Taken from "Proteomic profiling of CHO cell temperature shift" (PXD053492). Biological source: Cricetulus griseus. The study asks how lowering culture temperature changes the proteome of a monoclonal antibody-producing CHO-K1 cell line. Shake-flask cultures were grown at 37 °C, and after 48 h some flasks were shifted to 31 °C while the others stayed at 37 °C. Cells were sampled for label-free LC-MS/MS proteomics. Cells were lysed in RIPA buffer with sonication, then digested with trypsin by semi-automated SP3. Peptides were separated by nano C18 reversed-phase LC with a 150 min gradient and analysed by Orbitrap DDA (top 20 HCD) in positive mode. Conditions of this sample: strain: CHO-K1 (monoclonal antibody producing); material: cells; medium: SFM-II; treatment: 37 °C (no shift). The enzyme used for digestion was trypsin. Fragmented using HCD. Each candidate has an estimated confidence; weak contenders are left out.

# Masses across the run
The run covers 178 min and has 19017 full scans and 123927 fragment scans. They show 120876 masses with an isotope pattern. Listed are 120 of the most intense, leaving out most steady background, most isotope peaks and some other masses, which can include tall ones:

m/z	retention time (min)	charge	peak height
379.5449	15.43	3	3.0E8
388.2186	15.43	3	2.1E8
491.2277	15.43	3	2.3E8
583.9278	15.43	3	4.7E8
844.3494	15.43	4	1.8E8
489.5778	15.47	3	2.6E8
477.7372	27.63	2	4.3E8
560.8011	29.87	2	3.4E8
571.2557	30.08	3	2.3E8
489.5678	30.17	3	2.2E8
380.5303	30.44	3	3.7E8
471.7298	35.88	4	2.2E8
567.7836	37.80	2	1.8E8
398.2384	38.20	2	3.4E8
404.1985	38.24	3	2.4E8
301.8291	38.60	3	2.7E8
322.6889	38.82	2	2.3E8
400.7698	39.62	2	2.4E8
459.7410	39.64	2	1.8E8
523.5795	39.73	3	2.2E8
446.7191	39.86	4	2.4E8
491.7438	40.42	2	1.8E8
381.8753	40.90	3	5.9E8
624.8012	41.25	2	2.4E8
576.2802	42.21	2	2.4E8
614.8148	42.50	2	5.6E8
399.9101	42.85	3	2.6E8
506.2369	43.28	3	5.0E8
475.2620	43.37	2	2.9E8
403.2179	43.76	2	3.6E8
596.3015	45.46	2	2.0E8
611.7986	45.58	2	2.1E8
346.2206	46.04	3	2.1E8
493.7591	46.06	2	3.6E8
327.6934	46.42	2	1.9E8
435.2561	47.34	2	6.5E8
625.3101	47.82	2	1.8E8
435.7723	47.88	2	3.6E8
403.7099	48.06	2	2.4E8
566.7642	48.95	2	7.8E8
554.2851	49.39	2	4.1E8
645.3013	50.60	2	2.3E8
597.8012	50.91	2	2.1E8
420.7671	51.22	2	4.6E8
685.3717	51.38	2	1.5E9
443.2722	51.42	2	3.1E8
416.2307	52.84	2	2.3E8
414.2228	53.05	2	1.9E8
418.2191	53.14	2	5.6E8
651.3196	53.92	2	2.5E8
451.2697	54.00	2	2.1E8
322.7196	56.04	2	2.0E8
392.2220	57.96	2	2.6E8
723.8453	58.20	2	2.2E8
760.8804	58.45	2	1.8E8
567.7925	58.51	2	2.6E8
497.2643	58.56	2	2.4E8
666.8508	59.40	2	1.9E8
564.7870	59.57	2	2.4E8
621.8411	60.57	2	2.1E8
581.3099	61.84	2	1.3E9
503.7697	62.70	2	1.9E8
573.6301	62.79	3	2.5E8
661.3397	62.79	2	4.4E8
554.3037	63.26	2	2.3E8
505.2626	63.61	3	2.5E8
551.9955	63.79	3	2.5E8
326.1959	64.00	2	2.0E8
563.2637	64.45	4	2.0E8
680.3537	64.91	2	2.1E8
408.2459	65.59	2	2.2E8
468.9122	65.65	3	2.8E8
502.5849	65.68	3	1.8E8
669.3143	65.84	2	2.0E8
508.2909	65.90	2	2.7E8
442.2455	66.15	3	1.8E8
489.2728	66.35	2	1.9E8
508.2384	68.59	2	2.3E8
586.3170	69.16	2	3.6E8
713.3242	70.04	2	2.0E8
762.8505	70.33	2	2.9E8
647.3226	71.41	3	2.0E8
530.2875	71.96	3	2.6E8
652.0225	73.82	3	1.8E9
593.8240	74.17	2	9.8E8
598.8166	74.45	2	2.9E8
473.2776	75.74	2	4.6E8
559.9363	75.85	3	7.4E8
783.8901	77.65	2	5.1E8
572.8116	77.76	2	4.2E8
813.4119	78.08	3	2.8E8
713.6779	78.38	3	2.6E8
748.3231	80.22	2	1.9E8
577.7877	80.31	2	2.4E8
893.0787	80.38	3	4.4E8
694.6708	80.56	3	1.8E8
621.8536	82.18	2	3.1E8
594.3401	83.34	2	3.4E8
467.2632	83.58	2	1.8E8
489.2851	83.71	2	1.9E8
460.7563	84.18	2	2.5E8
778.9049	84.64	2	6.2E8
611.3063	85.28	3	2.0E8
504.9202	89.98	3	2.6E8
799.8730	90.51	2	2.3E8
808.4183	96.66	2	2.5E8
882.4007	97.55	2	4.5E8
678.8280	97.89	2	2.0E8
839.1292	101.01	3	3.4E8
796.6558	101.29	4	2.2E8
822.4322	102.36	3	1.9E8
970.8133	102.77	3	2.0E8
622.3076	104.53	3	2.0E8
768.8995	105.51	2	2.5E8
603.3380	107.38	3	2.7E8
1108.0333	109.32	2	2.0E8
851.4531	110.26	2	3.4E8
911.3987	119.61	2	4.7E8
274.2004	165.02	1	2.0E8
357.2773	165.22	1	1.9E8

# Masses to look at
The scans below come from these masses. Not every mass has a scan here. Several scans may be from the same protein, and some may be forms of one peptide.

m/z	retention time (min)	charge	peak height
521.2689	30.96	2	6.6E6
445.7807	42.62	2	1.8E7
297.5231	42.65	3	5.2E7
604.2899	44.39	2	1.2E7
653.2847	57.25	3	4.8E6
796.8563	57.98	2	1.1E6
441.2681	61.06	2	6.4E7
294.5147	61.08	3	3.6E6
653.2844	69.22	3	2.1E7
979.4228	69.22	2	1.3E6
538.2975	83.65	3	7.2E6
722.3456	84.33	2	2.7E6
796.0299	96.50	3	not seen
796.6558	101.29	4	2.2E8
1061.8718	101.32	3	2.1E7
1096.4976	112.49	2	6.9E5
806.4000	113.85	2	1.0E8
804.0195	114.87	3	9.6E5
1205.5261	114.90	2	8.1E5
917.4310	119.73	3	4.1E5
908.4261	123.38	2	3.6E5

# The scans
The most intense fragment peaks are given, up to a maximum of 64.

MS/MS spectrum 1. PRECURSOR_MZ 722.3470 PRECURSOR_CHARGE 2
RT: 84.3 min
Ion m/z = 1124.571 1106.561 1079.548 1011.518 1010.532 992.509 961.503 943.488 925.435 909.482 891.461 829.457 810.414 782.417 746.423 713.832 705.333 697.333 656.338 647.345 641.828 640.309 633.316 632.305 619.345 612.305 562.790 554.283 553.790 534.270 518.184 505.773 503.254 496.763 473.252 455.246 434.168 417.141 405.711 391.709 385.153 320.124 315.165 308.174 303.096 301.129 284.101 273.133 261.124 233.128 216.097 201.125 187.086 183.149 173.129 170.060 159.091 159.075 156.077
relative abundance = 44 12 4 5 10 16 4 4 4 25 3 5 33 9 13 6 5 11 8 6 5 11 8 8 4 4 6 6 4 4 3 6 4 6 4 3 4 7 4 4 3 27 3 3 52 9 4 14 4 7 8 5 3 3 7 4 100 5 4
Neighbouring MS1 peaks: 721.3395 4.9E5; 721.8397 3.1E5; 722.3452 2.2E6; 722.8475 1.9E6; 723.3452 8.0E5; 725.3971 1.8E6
Best match: YPIEHGIVTNWD, probability 0.99
From: Actin, cytoplasmic 1 (ACTB, P48975)
Assignments:
mz,ion
320.124,y2+
434.168,y3+
261.124,b2+
503.254,b4+
640.309,b5+
697.333,b6+
810.414,b7+
405.711,b7++
909.482,b8+
455.246,b8++
1010.532,b9+
505.773,b9++
1124.571,b10+
562.790,b10++
417.141,y3-NH3+
518.184,y4-NH3+
632.305,y11-NH3++
992.509,b9-H2O+
496.763,b9-H2O++
1106.561,b10-H2O+
553.790,b10-H2O++
554.283,b10-NH3++
233.128,a2+
782.417,a7+
713.832,p-NH3++
173.129,int. VT-CO
201.125,int. VT
216.097,int. TN
273.133,int. NW-CO
301.129,int. NW
308.174,int. HGI
315.165,int. VTN
534.270,int. PIEHG
159.091,immonium W

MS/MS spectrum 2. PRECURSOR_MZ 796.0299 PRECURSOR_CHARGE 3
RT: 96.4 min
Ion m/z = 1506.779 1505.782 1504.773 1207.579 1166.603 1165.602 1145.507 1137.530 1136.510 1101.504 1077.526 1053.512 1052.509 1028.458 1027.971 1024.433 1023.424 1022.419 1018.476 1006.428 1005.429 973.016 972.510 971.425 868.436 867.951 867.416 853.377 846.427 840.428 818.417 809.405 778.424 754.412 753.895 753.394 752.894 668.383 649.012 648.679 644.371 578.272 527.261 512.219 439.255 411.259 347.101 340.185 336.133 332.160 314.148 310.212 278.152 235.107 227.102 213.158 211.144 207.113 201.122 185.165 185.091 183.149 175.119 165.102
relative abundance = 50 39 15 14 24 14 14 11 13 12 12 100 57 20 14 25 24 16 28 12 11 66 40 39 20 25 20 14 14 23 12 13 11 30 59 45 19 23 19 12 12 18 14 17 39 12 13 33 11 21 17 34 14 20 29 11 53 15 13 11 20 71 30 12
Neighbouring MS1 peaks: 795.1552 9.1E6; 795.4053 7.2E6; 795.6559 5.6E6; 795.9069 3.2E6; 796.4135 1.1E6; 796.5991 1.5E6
Best match: PSFLGMESC[Carbamidomethyl]GIHETTFNSIMK, probability 0.90
From: Actin, cytoplasmic 1 (ACTB, P48975)
Assignments:
mz,ion
278.152,y2+
840.428,y7+
1207.579,y10+
971.425,y17++
1027.971,y18++
1101.504,y19++
185.091,b2+
332.160,b3+
1052.509,y9-H2O+
1136.510,y20-NH3++
314.148,b3-H2O+

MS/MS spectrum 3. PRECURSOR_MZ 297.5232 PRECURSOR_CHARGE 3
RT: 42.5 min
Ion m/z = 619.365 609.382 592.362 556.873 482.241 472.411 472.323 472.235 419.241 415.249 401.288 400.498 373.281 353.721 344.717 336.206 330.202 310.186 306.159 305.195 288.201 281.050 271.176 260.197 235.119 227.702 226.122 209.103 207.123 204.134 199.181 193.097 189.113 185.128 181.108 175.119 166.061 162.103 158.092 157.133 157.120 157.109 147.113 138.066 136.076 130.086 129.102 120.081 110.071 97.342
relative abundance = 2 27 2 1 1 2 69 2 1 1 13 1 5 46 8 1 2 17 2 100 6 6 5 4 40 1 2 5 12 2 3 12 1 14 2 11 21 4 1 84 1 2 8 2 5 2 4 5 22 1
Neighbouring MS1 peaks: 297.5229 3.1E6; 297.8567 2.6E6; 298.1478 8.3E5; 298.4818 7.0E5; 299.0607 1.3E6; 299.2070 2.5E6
Best match: ALPHAILR, probability 0.99
From: Actin, cytoplasmic 1 (ACTB, P48975)
Assignments:
mz,ion
175.119,y1+
288.201,y2+
401.288,y3+
472.323,y4+
609.382,y5+
305.195,y5++
353.721,y6++
185.128,b2+
419.241,b4+
157.109,y1-H2O+
158.092,y1-NH3+
271.176,y2-NH3+
157.133,a2+
181.108,int. HA-CO
207.123,int. PH-CO
209.103,int. HA
235.119,int. PH
110.071,immonium H

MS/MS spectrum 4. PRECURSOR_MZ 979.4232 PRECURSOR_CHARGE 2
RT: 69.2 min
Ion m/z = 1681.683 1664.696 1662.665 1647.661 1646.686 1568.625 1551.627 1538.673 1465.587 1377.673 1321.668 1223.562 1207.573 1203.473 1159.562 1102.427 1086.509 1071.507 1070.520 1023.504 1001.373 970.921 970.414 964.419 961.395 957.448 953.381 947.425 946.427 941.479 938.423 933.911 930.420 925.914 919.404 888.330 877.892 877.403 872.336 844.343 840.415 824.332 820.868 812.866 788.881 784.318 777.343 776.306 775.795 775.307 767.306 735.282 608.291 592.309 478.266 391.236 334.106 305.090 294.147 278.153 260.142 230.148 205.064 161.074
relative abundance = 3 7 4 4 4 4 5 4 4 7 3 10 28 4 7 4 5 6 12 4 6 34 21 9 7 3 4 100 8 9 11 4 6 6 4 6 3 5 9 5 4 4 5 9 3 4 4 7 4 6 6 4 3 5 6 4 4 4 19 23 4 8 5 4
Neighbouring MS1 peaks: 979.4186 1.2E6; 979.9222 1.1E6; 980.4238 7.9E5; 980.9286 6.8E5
Relative to scan 2, this peptide measures about 428.24 Da lighter. Shared peaks include scan 2's y2+, y7+ and y10+.
Best match: GM[Oxidation]ESC[Carbamidomethyl]GIHETTFNSIMK, probability 0.99
From: Actin, cytoplasmic 1 (ACTB, P48975)
Assignments:
mz,ion
278.153,y2+
391.236,y3+
478.266,y4+
592.309,y5+
840.415,y7+
941.479,y8+
1070.520,y9+
1207.573,y10+
1377.673,y12+
812.866,y14++
877.403,y15++
205.064,b2+
334.106,b3+
888.330,b8+
784.318,b14++
260.142,y2-H2O+
824.332,b8-CH4SO+
953.381,b9-CH4SO+
775.307,b14-H2O++
775.795,b14-NH3++
1662.665,b15-H2O+
947.425,p-CH4SO++
970.414,p-H2O++
970.921,p-NH3++
305.090,int. SC[Carbamidomethyl]G

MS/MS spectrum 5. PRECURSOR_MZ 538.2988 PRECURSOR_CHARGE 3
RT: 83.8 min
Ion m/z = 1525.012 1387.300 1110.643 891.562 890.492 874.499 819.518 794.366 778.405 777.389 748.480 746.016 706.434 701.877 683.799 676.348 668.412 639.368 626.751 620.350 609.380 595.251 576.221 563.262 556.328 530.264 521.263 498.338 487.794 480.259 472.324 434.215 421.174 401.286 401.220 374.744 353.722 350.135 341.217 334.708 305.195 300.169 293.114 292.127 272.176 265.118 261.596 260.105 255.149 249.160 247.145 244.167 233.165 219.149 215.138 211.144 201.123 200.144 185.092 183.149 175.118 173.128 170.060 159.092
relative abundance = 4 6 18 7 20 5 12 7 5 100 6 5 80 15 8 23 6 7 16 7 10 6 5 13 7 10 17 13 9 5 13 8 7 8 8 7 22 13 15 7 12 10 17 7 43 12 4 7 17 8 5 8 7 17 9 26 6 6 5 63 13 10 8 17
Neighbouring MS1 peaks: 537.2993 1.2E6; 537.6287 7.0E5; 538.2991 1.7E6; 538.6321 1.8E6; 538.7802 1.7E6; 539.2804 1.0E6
Against scan 3, the neutral mass is about 722.33 Da heavier. Shared peaks include that scan's y1+, y3+, y4+, y5+, y5++ and y6++.
Best match: PIYEGYALPHAILR, probability 0.99
From: Actin, cytoplasmic 1 (ACTB, P48975)
Assignments:
mz,ion
175.118,y1+
401.286,y3+
472.324,y4+
609.380,y5+
305.195,y5++
706.434,y6+
353.722,y6++
819.518,y7+
1110.643,y10+
620.350,y11++
701.877,y12++
211.144,b2+
794.366,b7+
183.149,a2+
292.127,int. GYA
350.135,int. YEG
421.174,int. EGYA

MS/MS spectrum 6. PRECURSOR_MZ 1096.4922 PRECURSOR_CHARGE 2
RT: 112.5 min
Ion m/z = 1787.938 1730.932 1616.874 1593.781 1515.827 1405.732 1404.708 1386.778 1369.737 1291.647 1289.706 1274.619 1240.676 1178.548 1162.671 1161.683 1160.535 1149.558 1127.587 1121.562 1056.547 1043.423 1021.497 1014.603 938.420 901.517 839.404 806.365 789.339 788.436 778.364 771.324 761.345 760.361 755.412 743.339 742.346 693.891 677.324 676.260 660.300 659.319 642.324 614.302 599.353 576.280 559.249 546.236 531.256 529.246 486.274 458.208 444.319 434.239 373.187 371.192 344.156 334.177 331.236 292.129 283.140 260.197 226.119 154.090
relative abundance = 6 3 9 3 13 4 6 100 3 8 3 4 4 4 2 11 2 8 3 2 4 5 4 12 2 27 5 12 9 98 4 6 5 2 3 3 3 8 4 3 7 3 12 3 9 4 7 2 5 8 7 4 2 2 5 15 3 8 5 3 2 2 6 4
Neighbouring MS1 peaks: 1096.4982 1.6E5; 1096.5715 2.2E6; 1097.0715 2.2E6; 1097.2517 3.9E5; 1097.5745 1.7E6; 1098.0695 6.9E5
Best match: FRC[Carbamidomethyl]PEALFQPSFLGM[Oxidation]ESC[Carbamidomethyl], probability 0.60 or something unlisted, probability 0.40
From: Actin, cytoplasmic 1 (ACTB, P48975), if the peptide is right
Assignments:
mz,ion
1043.423,y9+
761.345,b6+
1021.497,b8+
1149.558,b9+
743.339,b6-H2O+
1121.562,a9+

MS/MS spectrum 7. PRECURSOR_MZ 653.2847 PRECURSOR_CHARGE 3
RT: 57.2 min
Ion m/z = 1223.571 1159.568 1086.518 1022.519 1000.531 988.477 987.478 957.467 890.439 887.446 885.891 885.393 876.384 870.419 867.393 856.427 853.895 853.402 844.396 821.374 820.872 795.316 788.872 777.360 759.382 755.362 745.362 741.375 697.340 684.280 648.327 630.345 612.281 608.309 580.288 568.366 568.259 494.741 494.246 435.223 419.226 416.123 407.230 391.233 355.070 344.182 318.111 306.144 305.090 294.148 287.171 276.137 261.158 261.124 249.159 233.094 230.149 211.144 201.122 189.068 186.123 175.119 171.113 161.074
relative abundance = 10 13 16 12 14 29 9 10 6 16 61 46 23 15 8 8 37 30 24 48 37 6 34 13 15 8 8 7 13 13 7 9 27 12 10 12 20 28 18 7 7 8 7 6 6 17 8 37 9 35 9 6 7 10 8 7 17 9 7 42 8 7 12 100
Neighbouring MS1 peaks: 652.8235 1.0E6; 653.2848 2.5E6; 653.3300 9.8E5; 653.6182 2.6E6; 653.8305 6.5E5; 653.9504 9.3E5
Best match: GMESC[Carbamidomethyl]GIHETTFNSIM[Oxidation]K, probability 0.99
From: Actin, cytoplasmic 1 (ACTB, P48975)
Assignments:
mz,ion
294.148,y2+
407.230,y3+
608.309,y5+
856.427,y7+
957.467,y8+
1086.518,y9+
1223.571,y10+
612.281,y10++
697.340,y12++
777.360,y13++
820.872,y14++
885.393,y15++
189.068,b2+
318.111,b3+
230.149,y2-CH4SO+
276.137,y2-H2O+
1022.519,y9-CH4SO+
1159.568,y10-CH4SO+
580.288,y10-CH4SO++
745.362,y13-CH4SO++
788.872,y14-CH4SO++
876.384,y15-H2O++
161.074,a2+
305.090,int. SC[Carbamidomethyl]G
821.374,y14++ M+1
885.891,y15++ M+1

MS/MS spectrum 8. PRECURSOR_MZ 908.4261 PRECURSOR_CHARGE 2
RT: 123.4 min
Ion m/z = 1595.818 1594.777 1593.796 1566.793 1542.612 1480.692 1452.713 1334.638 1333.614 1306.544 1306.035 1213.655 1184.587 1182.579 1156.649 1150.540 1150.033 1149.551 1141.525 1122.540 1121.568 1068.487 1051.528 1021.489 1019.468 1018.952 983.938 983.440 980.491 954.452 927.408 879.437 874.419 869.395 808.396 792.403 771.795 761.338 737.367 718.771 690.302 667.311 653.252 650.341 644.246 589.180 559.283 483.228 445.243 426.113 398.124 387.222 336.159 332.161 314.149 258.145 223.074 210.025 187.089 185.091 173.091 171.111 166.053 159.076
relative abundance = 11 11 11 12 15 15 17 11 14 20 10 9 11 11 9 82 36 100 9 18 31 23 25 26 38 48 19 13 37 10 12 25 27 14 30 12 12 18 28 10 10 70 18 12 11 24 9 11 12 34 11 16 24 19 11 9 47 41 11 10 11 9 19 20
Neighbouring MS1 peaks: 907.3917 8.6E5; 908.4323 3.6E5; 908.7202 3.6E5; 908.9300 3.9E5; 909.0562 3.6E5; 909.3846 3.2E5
Best match: FRC[Carbamidomethyl]PEALFQPSFLGM[Oxidation], probability 0.99
From: Actin, cytoplasmic 1 (ACTB, P48975)
Assignments:
mz,ion
166.053,y1+
223.074,y2+
336.159,y3+
483.228,y4+
667.311,y6+
690.302,b5+
761.338,b6+
874.419,b7+
1021.489,b8+
1149.551,b9+
1480.692,b12+
1593.796,b13+
159.076,y2-CH4SO+
1334.638,y12-H2O+
1452.713,a12+
314.149,int. PSF-H2O
332.161,int. PSF
445.243,int. PSFL

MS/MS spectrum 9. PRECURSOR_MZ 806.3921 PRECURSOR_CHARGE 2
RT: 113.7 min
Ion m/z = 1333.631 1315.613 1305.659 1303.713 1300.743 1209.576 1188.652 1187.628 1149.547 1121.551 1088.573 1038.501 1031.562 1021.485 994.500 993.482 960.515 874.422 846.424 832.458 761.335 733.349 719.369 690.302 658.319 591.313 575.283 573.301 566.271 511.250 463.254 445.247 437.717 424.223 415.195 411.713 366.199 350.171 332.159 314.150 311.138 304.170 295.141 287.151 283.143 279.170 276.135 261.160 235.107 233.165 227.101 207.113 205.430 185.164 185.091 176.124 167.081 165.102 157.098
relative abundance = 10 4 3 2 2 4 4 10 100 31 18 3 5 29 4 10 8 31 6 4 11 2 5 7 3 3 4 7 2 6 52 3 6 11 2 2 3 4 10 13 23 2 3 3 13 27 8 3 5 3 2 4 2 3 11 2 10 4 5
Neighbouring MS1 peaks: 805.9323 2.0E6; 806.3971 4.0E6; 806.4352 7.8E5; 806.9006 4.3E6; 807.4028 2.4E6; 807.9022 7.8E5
Best match: FRC[Carbamidomethyl]PEAIFQPSFL, probability 0.45 or FRC[Carbamidomethyl]PEALFQPSFL, probability 0.45
Leucine and isoleucine cannot be told apart here.
From: Actin, cytoplasmic 1 (ACTB, P48975)
Assignments for the leading candidate:
mz,ion
279.170,y2+
366.199,y3+
463.254,y4+
591.313,y5+
690.302,b5+
761.335,b6+
874.422,b7+
437.717,b7++
1021.485,b8+
511.250,b8++
1149.547,b9+
575.283,b9++
1333.631,b11+
261.160,y2-H2O+
445.247,y4-H2O+
573.301,y5-H2O+
287.151,b2-NH3+
566.271,b9-H2O++
1315.613,b11-H2O+
658.319,b11-H2O++
846.424,a7+
1121.551,a9+
157.098,int. PS-CO
167.081,int. PS-H2O
185.091,int. PS
207.113,int. SF-CO
227.101,int. PE
235.107,int. SF
276.135,int. FQ
314.150,int. PSF-H2O
332.159,int. PSF

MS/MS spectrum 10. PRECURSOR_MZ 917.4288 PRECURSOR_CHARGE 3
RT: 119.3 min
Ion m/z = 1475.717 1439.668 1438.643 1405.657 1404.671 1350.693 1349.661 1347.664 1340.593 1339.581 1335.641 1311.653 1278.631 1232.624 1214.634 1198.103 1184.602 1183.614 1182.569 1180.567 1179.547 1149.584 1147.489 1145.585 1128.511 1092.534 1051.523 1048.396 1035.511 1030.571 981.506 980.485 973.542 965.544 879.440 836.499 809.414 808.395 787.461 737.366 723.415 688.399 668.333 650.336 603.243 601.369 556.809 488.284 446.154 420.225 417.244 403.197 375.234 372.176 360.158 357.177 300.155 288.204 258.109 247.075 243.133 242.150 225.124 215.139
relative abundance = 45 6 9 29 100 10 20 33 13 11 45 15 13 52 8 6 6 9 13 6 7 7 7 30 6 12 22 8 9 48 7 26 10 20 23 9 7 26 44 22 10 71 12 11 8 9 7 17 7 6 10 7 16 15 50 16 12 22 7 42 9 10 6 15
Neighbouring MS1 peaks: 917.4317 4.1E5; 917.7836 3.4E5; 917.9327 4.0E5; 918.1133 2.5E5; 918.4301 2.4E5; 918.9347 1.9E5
Best match: EKLCYVALDFEQEMATAASSSSLEK, probability 0.90
From: Actin, cytoplasmic 1 (ACTB, P48975)
Assignments:
mz,ion
650.336,y6+
737.366,y7+
808.395,y8+
879.440,y9+
980.485,y10+
1051.523,y11+
1035.511,b9+
1182.569,b10+
1311.653,b11+
1439.668,b12+

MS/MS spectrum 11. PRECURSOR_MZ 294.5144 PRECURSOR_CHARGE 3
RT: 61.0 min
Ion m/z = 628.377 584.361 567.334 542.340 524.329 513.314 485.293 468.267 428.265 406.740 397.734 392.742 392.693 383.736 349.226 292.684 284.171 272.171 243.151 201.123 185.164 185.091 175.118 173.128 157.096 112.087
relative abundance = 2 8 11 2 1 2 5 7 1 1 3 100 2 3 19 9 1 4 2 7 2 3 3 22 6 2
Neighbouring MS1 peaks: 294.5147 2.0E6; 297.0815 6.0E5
Best match: PSIVGRPR, probability 0.99
From: Actin, cytoplasmic 1 (ACTB, P48975)
Assignments:
mz,ion
175.118,y1+
272.171,y2+
485.293,y4+
243.151,y4++
584.361,y5+
292.684,y5++
349.226,y6++
392.742,y7++
185.091,b2+
468.267,y4-NH3+
567.334,y5-NH3+
284.171,y5-NH3++
383.736,y7-H2O++
157.096,a2+
173.128,int. SI-CO
201.123,int. SI
112.087,immonium R-NH3

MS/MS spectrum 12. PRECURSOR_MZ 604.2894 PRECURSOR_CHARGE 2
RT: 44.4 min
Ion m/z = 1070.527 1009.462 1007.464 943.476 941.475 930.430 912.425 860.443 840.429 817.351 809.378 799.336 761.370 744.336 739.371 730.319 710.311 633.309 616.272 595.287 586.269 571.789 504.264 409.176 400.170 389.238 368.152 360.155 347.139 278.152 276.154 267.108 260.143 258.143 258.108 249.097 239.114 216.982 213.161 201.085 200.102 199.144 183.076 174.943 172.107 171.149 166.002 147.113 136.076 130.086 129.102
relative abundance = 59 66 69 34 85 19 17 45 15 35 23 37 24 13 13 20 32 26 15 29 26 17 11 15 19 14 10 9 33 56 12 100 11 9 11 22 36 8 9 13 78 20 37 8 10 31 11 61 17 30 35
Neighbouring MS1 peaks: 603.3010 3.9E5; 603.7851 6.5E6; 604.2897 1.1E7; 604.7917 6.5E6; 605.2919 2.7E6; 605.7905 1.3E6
Compared with scan 4, the neutral mass is about 750.27 Da lighter. The peaks in common include that scan's y2+, y7+, y8+ and y9+. Moved by the same mass, divided by the ion's charge: scan 4's b14++ to 409.176 (b7++ here).
Best match: HETTFNSIMK, probability 0.99
From: Actin, cytoplasmic 1 (ACTB, P48975)
Assignments:
mz,ion
147.113,y1+
278.152,y2+
739.371,y6+
840.429,y7+
941.475,y8+
1070.527,y9+
267.108,b2+
368.152,b3+
616.272,b5+
730.319,b6+
817.351,b7+
409.176,b7++
930.430,b8+
129.102,y1-H2O+
130.086,y1-NH3+
260.143,y2-H2O+
249.097,b2-H2O+
799.336,b7-H2O+
400.170,b7-H2O++
912.425,b8-H2O+
239.114,a2+
595.287,p-H2O++

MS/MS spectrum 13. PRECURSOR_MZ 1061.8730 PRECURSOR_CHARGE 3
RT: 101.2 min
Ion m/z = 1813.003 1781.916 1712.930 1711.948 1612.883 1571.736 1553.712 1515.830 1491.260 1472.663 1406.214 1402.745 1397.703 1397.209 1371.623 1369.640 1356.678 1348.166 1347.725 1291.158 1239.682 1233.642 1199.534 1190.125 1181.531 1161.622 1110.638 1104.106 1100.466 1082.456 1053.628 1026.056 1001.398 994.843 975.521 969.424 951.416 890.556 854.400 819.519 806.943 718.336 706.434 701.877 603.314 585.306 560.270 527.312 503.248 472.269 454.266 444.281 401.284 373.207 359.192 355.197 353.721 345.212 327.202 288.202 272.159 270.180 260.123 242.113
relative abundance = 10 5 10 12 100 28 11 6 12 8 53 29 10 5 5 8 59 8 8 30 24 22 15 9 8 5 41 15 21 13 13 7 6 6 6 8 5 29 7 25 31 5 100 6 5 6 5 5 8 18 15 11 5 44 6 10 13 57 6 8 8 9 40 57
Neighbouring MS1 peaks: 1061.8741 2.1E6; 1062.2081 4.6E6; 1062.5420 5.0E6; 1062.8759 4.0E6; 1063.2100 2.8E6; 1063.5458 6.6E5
Against scan 5, this peptide measures about 1570.72 Da heavier. The peaks in common include scan 5's y3+, y6+, y6++, y7+, y10+ and y12++.
Best match: TTGIVMDSGDGVTHTVPIYEGYALPHAILR, probability 0.99
From: Actin, cytoplasmic 1 (ACTB, P48975)
Assignments:
mz,ion
288.202,y2+
401.284,y3+
706.434,y6+
353.721,y6++
819.519,y7+
890.556,y8+
1053.628,y9+
527.312,y9++
1110.638,y10+
1239.682,y11+
1402.745,y12+
701.877,y12++
1515.830,y13+
1612.883,y14+
806.943,y14++
1711.948,y15+
1813.003,y16+
1026.056,y18++
1104.106,y20++
1161.622,y21++
1190.125,y22++
1233.642,y23++
1291.158,y24++
1406.214,y26++
1491.260,y28++
260.123,b3+
373.207,b4+
603.314,b6+
718.336,b7+
1371.623,b14+
1472.663,b15+
1571.736,b16+
1348.166,y25-NH3++
1397.209,y26-H2O++
1397.703,y26-NH3++
242.113,b3-H2O+
355.197,b4-H2O+
454.266,b5-H2O+
585.306,b6-H2O+
1553.712,b16-H2O+
345.212,a4+
270.180,int. GIV
272.159,int. TGI
503.248,int. PIYE
560.270,int. PIYEG

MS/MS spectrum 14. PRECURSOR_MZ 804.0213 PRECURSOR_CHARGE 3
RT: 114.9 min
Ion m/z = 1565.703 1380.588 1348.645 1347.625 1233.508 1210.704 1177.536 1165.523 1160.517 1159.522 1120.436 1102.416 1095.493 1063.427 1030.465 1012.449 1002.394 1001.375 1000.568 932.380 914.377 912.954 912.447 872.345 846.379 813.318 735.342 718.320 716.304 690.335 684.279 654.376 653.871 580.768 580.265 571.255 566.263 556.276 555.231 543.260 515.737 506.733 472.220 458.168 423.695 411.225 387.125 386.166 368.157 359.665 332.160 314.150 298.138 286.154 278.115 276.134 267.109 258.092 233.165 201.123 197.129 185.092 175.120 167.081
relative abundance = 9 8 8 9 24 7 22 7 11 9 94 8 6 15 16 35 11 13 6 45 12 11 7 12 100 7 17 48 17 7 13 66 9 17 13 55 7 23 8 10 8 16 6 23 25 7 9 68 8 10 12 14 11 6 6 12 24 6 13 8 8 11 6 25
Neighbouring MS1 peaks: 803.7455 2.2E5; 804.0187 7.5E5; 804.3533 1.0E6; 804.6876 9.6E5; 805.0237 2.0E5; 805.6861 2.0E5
Best match: C[Carbamidomethyl]PEALFQPSFLGMESC[Carbamidomethyl]GIHET, probability 0.98
From: Actin, cytoplasmic 1 (ACTB, P48975)
Assignments:
mz,ion
386.166,y3+
556.276,y5+
716.304,y6+
932.380,y8+
1063.427,y9+
1120.436,y10+
1233.508,y11+
1380.588,y12+
1012.449,y18++
258.092,b2+
458.168,b4+
571.255,b5+
718.320,b6+
846.379,b7+
1030.465,b9+
1177.536,b10+
1347.625,b12+
368.157,y3-H2O+
914.377,y8-H2O+
1102.416,y10-H2O+
1159.522,b10-H2O+
1160.517,b10-NH3+
543.260,a5+
167.081,int. PS-H2O
185.092,int. PS
267.109,int. HE
276.134,int. FQ
298.138,int. PEA
314.150,int. PSF-H2O
332.160,int. PSF
411.225,int. PEAL

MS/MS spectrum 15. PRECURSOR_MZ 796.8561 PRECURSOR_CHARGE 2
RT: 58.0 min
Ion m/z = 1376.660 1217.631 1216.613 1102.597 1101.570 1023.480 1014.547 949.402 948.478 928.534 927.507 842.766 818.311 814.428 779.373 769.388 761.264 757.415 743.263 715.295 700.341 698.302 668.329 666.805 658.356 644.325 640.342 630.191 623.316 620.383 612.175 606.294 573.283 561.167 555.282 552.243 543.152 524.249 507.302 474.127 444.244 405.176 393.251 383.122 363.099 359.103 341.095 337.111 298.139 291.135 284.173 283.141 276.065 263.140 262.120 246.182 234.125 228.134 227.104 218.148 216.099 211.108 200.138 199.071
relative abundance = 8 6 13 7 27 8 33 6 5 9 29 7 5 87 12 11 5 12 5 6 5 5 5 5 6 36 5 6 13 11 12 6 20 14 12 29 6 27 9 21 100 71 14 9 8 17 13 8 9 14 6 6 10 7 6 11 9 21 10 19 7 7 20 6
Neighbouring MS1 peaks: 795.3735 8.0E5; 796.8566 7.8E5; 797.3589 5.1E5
Best match: ESC[Carbamidomethyl]DSSLGLAEPEAK, probability 0.99
From: Transforming, acidic coiled-coil containing protein 1 (Tacc1, A0A8C2LAP1)
Assignments:
mz,ion
218.148,y2+
444.244,y4+
573.283,y5+
644.325,y6+
757.415,y7+
814.428,y8+
927.507,y9+
1014.547,y10+
1101.570,y11+
1216.613,y12+
1376.660,y13+
949.402,b9+
200.138,y2-H2O+
555.282,y5-H2O+
199.071,b2-H2O+
359.103,b3-H2O+
474.127,b4-H2O+
561.167,b5-H2O+
761.264,b7-H2O+
818.311,b8-H2O+
227.104,int. EP
276.065,int. C[Carbamidomethyl]D
298.139,int. AEP
363.099,int. SC[Carbamidomethyl]D

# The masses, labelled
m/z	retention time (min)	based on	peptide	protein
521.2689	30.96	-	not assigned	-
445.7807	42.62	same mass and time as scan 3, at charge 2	ALPHAILR	ACTB
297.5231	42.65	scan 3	ALPHAILR	ACTB
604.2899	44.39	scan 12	HETTFNSIMK	ACTB
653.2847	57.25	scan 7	GMESC[Carbamidomethyl]GIHETTFNSIM[Oxidation]K	ACTB
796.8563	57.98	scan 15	ESC[Carbamidomethyl]DSSLGLAEPEAK	Tacc1
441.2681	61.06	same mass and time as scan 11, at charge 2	PSIVGRPR	ACTB
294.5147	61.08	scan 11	PSIVGRPR	ACTB
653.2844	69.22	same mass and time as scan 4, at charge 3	GM[Oxidation]ESC[Carbamidomethyl]GIHETTFNSIMK	ACTB
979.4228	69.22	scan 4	GM[Oxidation]ESC[Carbamidomethyl]GIHETTFNSIMK	ACTB
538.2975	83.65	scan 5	PIYEGYALPHAILR	ACTB
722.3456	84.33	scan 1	YPIEHGIVTNWD	ACTB
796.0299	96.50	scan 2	PSFLGMESC[Carbamidomethyl]GIHETTFNSIMK	ACTB
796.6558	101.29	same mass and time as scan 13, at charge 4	TTGIVMDSGDGVTHTVPIYEGYALPHAILR	ACTB
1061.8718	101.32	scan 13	TTGIVMDSGDGVTHTVPIYEGYALPHAILR	ACTB
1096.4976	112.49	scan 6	FRC[Carbamidomethyl]PEALFQPSFLGM[Oxidation]ESC[Carbamidomethyl] (uncertain)	ACTB, if the peptide is right
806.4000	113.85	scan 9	FRC[Carbamidomethyl]PEAIFQPSFL (I or L uncertain)	ACTB
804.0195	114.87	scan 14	C[Carbamidomethyl]PEALFQPSFLGMESC[Carbamidomethyl]GIHET	ACTB
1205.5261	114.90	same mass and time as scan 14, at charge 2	C[Carbamidomethyl]PEALFQPSFLGMESC[Carbamidomethyl]GIHET	ACTB
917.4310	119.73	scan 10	EKLCYVALDFEQEMATAASSSSLEK	ACTB
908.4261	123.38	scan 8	FRC[Carbamidomethyl]PEALFQPSFLGM[Oxidation]	ACTB

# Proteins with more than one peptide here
- Scans 1, 2, 3, 4, 5, 7, 8, 9, 10, 11, 12, 13 and 14: 12 peptides of Actin, cytoplasmic 1 (ACTB, P48975). These scans cover residues 32-39, 69-80, 148-177, 214-238 and 255-284 of its 375 residues. Scan 6 may belong here too.